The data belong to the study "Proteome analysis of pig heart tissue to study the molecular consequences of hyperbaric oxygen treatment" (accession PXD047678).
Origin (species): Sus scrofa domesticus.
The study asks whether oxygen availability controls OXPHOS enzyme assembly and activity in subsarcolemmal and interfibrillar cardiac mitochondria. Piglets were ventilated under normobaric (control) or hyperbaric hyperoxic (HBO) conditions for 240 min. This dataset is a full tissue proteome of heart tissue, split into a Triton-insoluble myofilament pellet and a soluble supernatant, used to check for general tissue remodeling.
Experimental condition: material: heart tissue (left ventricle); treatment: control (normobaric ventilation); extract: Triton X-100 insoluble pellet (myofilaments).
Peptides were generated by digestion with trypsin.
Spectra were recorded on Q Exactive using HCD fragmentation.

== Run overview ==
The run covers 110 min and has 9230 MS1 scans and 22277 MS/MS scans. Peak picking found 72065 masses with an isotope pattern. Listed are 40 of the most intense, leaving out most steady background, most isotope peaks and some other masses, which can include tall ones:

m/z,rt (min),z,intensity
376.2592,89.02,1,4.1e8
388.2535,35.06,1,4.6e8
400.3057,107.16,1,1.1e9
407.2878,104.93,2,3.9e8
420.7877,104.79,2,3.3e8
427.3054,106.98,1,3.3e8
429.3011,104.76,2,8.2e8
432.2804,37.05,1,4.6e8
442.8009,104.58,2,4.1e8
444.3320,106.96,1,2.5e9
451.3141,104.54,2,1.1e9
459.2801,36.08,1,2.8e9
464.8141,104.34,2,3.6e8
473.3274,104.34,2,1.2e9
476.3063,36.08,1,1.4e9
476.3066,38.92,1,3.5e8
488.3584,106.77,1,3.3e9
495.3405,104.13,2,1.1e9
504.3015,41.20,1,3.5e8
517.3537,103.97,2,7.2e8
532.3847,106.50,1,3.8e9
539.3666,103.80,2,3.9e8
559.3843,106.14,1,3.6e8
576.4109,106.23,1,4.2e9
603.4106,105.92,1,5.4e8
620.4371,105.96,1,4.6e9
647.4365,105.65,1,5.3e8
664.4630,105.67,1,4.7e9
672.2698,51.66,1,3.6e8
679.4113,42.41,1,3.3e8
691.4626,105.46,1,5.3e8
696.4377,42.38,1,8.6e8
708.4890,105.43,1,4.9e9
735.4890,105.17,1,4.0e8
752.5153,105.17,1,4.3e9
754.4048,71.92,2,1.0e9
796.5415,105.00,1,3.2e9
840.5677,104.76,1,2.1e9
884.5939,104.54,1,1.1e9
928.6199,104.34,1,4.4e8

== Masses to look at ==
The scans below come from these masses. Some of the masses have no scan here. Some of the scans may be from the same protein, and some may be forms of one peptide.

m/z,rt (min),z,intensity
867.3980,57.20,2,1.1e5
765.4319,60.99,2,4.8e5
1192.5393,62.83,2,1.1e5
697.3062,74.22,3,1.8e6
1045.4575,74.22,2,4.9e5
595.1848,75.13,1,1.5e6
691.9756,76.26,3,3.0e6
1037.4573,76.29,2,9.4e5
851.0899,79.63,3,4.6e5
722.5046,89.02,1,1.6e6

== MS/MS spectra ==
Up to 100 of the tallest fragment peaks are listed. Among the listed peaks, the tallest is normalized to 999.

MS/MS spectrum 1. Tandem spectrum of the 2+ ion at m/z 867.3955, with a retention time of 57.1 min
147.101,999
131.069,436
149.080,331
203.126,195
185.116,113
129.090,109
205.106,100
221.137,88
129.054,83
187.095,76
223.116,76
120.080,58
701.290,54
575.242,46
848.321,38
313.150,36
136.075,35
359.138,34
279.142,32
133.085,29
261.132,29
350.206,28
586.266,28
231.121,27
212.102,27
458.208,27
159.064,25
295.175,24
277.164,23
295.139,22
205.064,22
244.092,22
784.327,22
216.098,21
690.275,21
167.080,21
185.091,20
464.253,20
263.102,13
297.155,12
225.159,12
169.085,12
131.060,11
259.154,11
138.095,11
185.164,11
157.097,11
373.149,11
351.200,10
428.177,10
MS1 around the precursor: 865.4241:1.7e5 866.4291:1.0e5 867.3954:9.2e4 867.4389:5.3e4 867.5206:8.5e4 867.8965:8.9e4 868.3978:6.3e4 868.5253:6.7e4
Annotation: -
ID: unidentified

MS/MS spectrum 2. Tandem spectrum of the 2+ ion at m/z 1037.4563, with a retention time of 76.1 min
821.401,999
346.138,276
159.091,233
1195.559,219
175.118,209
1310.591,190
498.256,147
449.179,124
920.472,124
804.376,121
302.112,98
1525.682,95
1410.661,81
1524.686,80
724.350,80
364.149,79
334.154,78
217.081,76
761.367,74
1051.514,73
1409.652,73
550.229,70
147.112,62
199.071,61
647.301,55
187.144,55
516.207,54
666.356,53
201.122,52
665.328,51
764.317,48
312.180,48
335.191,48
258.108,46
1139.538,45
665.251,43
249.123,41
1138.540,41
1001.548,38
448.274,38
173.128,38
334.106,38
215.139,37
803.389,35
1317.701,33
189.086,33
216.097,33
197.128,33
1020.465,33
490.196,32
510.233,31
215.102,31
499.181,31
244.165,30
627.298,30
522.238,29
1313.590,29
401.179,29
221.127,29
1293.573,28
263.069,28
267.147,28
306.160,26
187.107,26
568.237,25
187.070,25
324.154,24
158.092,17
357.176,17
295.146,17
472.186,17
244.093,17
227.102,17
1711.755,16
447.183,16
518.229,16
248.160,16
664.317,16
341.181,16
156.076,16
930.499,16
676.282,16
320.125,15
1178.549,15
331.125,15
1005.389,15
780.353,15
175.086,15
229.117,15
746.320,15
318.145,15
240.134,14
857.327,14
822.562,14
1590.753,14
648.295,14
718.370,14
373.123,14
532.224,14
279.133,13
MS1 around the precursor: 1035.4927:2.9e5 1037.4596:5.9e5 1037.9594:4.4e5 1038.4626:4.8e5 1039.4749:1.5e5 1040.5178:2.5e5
Annotation: 175.118: y1, 312.180: y2, 498.256: y3, 627.298: y4, 724.350: y5, 821.401: y6, 920.472: y7, 1051.514: y8, 1138.540: y9, 1195.559: y10, 1310.591: y11, 1409.652: y12, 1524.686: y13, 217.081: b2, 364.149: b3, 550.229: b4, 665.251: b5, 764.317: b6, 158.092: y1-NH3, 803.389: y6-H2O, 804.376: y6-NH3, 1178.549: y10-NH3, 1293.573: y11-NH3, 199.071: b2-H2O, 346.138: b3-H2O, 532.224: b4-H2O, 746.320: b6-H2O, 1005.389: b9-H2O, 189.086: a2, 187.107: internal DV-CO, 197.128: internal VP, 215.102: internal DV, 221.127: internal TF-CO, 227.102: internal PE, 249.123: internal TF, 302.112: internal WD, 306.160: internal FW-CO, 318.145: internal SMV, 324.154: internal PPE, 334.154: internal FW, 401.179: internal WDV, 449.179: internal FWD, 510.233: internal PPEW, 516.207: internal WDVD, 159.091: imm W, 1139.538: y9 M+1, 1410.661: y12 M+1, 1525.682: y13 M+1
ID: DTFWDVDGSMVPPEWHR 0.99
Protein: NADH dehydrogenase [ubiquinone] 1 alpha subcomplex subunit 12 (NDUFA12, A0A4X1SJF2)

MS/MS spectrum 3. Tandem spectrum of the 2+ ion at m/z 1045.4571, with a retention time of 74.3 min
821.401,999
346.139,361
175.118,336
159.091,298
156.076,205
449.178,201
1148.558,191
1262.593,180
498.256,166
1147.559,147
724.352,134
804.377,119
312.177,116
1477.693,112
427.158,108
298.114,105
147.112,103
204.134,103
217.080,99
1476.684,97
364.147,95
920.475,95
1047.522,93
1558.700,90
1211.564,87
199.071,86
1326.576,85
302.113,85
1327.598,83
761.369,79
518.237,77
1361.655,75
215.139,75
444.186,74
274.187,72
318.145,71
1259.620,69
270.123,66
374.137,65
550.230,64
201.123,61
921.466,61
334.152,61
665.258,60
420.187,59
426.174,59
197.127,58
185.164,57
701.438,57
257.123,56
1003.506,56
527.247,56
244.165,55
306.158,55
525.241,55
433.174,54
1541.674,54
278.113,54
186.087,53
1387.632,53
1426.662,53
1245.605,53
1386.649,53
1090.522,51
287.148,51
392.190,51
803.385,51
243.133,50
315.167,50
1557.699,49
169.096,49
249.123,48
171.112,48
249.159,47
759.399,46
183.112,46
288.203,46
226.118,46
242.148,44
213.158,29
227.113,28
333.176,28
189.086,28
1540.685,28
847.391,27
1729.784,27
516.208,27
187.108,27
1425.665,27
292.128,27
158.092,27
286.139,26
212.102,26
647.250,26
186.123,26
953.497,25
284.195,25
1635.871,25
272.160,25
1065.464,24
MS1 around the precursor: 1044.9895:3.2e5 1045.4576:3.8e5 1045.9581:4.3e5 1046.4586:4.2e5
Against scan 2, the neutral mass is about 16.00 Da heavier. Recurring here: that scan's b4, b5, y1, y2, y3, y5, y6 and y7. Shifted by that mass: scan 2's y10 to 1211.564, y11 to 1326.576, y12 to 1425.665, y13 to 1540.685.
Annotation: 175.118: y1, 312.177: y2, 498.256: y3, 724.352: y5, 821.401: y6, 920.475: y7, 1211.564: y10, 1326.576: y11, 1425.665: y12, 1540.685: y13, 217.080: b2, 364.147: b3, 550.230: b4, 665.258: b5, 158.092: y1-NH3, 803.385: y6-H2O, 804.377: y6-NH3, 1003.506: y8-CH4SO, 1147.559: y10-CH4SO, 1262.593: y11-CH4SO, 1361.655: y12-CH4SO, 1476.684: y13-CH4SO, 199.071: b2-H2O, 346.139: b3-H2O, 647.250: b5-H2O, 189.086: a2, 197.127: internal VP, 249.123: internal TF, 302.113: internal WD, 306.158: internal FW-CO, 334.152: internal FW, 449.178: internal FWD, 516.208: internal WDVD, 159.091: imm W, 1148.558: y10-CH4SO M+1, 1477.693: y13-CH4SO M+1
ID: DTFWDVDGSM[Oxidation]VPPEWHR 0.99
Protein: NADH dehydrogenase [ubiquinone] 1 alpha subcomplex subunit 12 (NDUFA12, A0A4X1SJF2)

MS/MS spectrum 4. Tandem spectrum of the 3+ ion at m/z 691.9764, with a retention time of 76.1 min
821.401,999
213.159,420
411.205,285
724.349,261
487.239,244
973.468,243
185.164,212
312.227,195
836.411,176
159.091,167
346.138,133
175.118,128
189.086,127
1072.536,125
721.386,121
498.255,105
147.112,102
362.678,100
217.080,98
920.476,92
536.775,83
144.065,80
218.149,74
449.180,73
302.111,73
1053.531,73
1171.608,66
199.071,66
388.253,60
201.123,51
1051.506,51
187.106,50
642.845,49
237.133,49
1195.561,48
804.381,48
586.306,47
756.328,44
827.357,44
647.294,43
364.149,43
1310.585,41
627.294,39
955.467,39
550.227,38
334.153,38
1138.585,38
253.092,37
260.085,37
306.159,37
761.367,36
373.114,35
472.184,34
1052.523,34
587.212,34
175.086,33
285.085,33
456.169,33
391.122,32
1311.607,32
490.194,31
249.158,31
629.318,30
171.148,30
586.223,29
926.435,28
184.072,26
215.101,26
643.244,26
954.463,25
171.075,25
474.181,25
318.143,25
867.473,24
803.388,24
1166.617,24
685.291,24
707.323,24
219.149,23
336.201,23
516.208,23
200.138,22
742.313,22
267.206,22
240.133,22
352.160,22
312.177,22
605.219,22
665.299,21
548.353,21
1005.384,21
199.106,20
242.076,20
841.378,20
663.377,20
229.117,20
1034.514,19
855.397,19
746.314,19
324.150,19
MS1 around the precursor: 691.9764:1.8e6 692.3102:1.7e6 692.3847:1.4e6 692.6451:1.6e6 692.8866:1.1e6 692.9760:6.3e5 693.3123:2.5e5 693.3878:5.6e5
Same neutral mass as scan 2, in a different charge state and at about the same time. Recurring here: scan 2's y3, y4, y5, y6, y7, y8, y10 and y11.
Annotation: 175.118: y1, 312.177: y2, 498.255: y3, 627.294: y4, 724.349: y5, 362.678: y5++, 821.401: y6, 411.205: y6++, 920.476: y7, 1051.506: y8, 1195.561: y10, 1310.585: y11, 217.080: b2, 364.149: b3, 550.227: b4, 707.323: y5-NH3, 803.388: y6-H2O, 804.381: y6-NH3, 199.071: b2-H2O, 346.138: b3-H2O, 746.314: b6-H2O, 1005.384: b9-H2O, 189.086: a2, 187.106: internal DV-CO, 215.101: internal DV, 242.076: internal DGS-H2O, 260.085: internal DGS, 302.111: internal WD, 306.159: internal FW-CO, 334.153: internal FW, 449.180: internal FWD, 516.208: internal WDVD, 647.294: internal PPEWH, 159.091: imm W
ID: DTFWDVDGSMVPPEWHR 0.99
Protein: NADH dehydrogenase [ubiquinone] 1 alpha subcomplex subunit 12 (NDUFA12, A0A4X1SJF2)
Apparently also in the isolation window: VLVVHDGFEGLAK, charge 2, m/z 692.38; its peaks: 147.112: y1, 213.159: b2, 218.149: y2, 312.227: b3, 388.253: y4, 548.353: b5, 663.377: b6, 721.386: y7, 836.411: y8, 867.473: b8, 973.468: y9, 1053.531: b10, 1072.536: y10, 1166.617: b11, 1171.608: y11

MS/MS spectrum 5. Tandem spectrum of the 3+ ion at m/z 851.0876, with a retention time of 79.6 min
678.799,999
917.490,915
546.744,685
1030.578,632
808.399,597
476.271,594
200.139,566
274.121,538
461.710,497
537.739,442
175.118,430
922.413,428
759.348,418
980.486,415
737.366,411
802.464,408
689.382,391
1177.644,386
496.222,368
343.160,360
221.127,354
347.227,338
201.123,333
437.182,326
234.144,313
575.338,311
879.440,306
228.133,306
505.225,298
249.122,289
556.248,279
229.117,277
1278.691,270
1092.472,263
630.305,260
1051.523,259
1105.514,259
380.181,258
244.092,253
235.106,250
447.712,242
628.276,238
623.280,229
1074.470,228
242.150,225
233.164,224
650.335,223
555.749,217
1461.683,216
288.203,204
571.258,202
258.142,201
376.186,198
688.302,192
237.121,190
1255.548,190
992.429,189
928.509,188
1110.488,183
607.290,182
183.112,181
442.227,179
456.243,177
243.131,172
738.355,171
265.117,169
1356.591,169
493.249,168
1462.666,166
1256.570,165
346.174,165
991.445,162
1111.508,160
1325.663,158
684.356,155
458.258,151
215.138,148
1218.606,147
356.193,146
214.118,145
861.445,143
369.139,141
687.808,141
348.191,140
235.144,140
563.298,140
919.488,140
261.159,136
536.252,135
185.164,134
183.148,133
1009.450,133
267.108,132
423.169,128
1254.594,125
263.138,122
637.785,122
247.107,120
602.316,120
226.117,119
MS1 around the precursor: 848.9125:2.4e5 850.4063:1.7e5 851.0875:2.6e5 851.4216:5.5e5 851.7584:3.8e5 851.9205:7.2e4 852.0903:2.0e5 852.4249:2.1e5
Annotation: 234.144: y2, 347.227: y3, 476.271: y4, 575.338: y5, 689.382: y6, 802.464: y7, 917.490: y8, 1030.578: y9, 1177.644: y10, 1278.691: y11, 228.133: b2, 356.193: b3, 493.249: b4, 630.305: b5, 759.348: b6, 380.181: b6++, 922.413: b7, 461.710: b7++, 1009.450: b8, 505.225: b8++, 1110.488: b9, 555.749: b9++, 687.808: b11++, 458.258: y4-H2O, 991.445: b8-H2O, 992.429: b8-NH3, 496.222: b8-H2O++, 1092.472: b9-H2O, 546.744: b9-H2O++, 1255.548: b10-H2O, 628.276: b10-H2O++, 1356.591: b11-H2O, 678.799: b11-H2O++, 200.139: a2, 602.316: a5, 183.112: internal LS-H2O, 201.123: internal LS, 214.118: internal NV, 215.138: internal EL-CO, 221.127: internal TF-CO, 229.117: internal LD, 233.164: internal FL-CO, 237.121: internal TY-CO, 242.150: internal LQ, 243.131: internal EL, 247.107: internal TY-H2O, 249.122: internal TF, 261.159: internal FL, 265.117: internal TY, 267.108: internal HE, 343.160: internal DLN, 376.186: internal FLD, 442.227: internal DLNV, 456.243: internal LDLN, 556.248: b9++ M+1
ID: NLQHHEYSTYTFLDLNVELSK 0.99
Protein: NADH dehydrogenase ubiquinone flavoprotein 3, mitochondrial isoform X1 (A0A480JTE4)

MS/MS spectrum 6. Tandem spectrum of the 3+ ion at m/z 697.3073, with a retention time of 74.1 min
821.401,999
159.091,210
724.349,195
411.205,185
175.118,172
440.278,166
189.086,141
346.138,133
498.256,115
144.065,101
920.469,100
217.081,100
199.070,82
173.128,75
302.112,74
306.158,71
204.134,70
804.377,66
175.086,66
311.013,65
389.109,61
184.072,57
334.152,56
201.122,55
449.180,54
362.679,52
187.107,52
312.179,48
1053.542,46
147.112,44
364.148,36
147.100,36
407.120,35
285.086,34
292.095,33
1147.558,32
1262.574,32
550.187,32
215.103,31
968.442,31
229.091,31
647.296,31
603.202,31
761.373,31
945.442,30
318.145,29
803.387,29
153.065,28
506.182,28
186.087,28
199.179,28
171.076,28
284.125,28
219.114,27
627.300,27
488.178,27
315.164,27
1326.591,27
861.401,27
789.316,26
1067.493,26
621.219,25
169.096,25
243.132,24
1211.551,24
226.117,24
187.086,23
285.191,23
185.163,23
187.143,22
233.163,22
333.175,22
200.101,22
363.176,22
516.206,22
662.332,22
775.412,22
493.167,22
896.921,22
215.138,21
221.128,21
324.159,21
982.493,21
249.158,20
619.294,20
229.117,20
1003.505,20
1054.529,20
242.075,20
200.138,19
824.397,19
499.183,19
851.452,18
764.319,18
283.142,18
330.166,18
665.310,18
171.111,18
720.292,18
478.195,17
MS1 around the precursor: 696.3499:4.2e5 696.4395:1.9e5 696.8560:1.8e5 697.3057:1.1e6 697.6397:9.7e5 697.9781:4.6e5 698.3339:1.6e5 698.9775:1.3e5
The same neutral mass as scan 3, in a different charge state and at about the same time. Recurring here: that scan's y1, y2, y3, y5, y6, y7, y10 and y11.
Annotation: 175.118: y1, 312.179: y2, 498.256: y3, 627.300: y4, 724.349: y5, 362.679: y5++, 821.401: y6, 411.205: y6++, 920.469: y7, 1067.493: y8, 1211.551: y10, 1326.591: y11, 217.081: b2, 364.148: b3, 764.319: b6, 803.387: y6-H2O, 804.377: y6-NH3, 1003.505: y8-CH4SO, 1147.558: y10-CH4SO, 199.070: b2-H2O, 346.138: b3-H2O, 189.086: a2, 187.107: internal DV-CO, 215.103: internal DV, 292.095: internal GSM[Oxidation], 302.112: internal WD, 306.158: internal FW-CO, 334.152: internal FW, 407.120: internal DGSM[Oxidation], 449.180: internal FWD, 516.206: internal WDVD, 159.091: imm W
ID: DTFWDVDGSM[Oxidation]VPPEWHR 0.99
Protein: NADH dehydrogenase [ubiquinone] 1 alpha subcomplex subunit 12 (NDUFA12, A0A4X1SJF2)

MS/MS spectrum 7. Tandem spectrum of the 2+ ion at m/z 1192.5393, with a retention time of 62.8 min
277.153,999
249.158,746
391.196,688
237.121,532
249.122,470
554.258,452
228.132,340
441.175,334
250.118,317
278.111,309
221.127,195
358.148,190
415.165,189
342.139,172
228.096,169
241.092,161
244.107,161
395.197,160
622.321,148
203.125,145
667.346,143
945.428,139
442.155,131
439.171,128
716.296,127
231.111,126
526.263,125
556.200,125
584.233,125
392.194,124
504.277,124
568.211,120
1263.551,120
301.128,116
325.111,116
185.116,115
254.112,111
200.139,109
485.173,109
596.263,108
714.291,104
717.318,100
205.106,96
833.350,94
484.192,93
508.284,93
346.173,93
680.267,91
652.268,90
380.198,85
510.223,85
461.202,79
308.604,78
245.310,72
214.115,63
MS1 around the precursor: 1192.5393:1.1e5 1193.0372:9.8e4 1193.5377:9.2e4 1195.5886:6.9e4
Annotation: 237.121: y2, 596.263: y6, 277.153: b2, 504.277: b4, 667.346: b5, 945.428: b7, 249.158: a2, 358.148: internal GWN, 391.196: internal YIN, 441.175: internal NYY, 442.155: internal YYD, 554.258: internal YINY, 556.200: internal NYYD
ID: IYINYYDMNAANVGWNGSTFA 0.90
Protein: Macrophage migration inhibitory factor (MIF, P80928)

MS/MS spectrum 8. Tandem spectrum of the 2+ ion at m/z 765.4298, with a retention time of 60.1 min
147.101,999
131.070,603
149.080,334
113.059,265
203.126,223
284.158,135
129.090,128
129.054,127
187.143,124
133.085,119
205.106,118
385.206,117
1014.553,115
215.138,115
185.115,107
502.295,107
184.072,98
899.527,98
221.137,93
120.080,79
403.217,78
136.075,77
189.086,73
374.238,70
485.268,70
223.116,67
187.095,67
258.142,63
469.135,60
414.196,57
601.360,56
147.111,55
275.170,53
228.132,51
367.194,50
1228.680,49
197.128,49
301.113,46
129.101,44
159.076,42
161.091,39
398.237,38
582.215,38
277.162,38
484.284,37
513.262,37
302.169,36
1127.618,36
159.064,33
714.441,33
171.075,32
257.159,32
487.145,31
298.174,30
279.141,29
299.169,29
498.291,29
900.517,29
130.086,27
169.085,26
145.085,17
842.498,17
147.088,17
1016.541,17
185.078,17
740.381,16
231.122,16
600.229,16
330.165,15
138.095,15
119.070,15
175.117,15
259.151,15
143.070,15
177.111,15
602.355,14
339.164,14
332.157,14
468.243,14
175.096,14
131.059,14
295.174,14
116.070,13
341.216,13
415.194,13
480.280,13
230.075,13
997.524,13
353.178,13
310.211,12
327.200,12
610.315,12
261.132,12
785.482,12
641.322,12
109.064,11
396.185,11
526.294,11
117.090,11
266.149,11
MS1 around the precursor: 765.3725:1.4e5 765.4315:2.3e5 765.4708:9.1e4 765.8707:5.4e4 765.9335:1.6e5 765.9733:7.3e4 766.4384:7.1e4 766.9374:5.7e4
Annotation: 147.111: y1, 275.170: y2, 374.238: y3, 502.295: y4, 601.360: y5, 714.441: y6, 785.482: y7, 842.498: y8, 899.527: y9, 1014.553: y10, 1127.618: y11, 1228.680: y12, 189.086: b2, 302.169: b3, 403.217: b4, 129.101: y1-H2O, 130.086: y1-NH3, 257.159: y2-H2O, 258.142: y2-NH3, 484.284: y4-H2O, 485.268: y4-NH3, 997.524: y10-NH3, 171.075: b2-H2O, 284.158: b3-H2O, 385.206: b4-H2O, 498.291: b5-H2O, 161.091: a2, 230.075: internal DGG, 299.169: internal GGAL, 301.113: internal DGGA, 327.200: internal VQV, 330.165: internal TLD, 341.216: internal LVQ
ID: STITLDGGALVQVQK 0.99
Protein: Fatty acid-binding protein, adipocyte (FABP4, O97788)

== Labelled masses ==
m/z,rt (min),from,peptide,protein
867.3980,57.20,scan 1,unassigned,-
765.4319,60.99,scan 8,STITLDGGALVQVQK,FABP4
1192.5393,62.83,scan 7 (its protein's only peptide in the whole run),IYINYYDMNAANVGWNGSTFA,MIF (rests on one peptide)
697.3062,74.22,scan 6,DTFWDVDGSM[Oxidation]VPPEWHR,NDUFA12
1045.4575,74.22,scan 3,DTFWDVDGSM[Oxidation]VPPEWHR,NDUFA12
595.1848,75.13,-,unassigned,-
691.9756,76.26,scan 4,DTFWDVDGSMVPPEWHR,NDUFA12
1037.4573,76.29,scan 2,DTFWDVDGSMVPPEWHR,NDUFA12
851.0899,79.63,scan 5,NLQHHEYSTYTFLDLNVELSK,"NADH dehydrogenase ubiquinone flavoprotein 3, mitochondrial isoform X1 (A0A480JTE4)"
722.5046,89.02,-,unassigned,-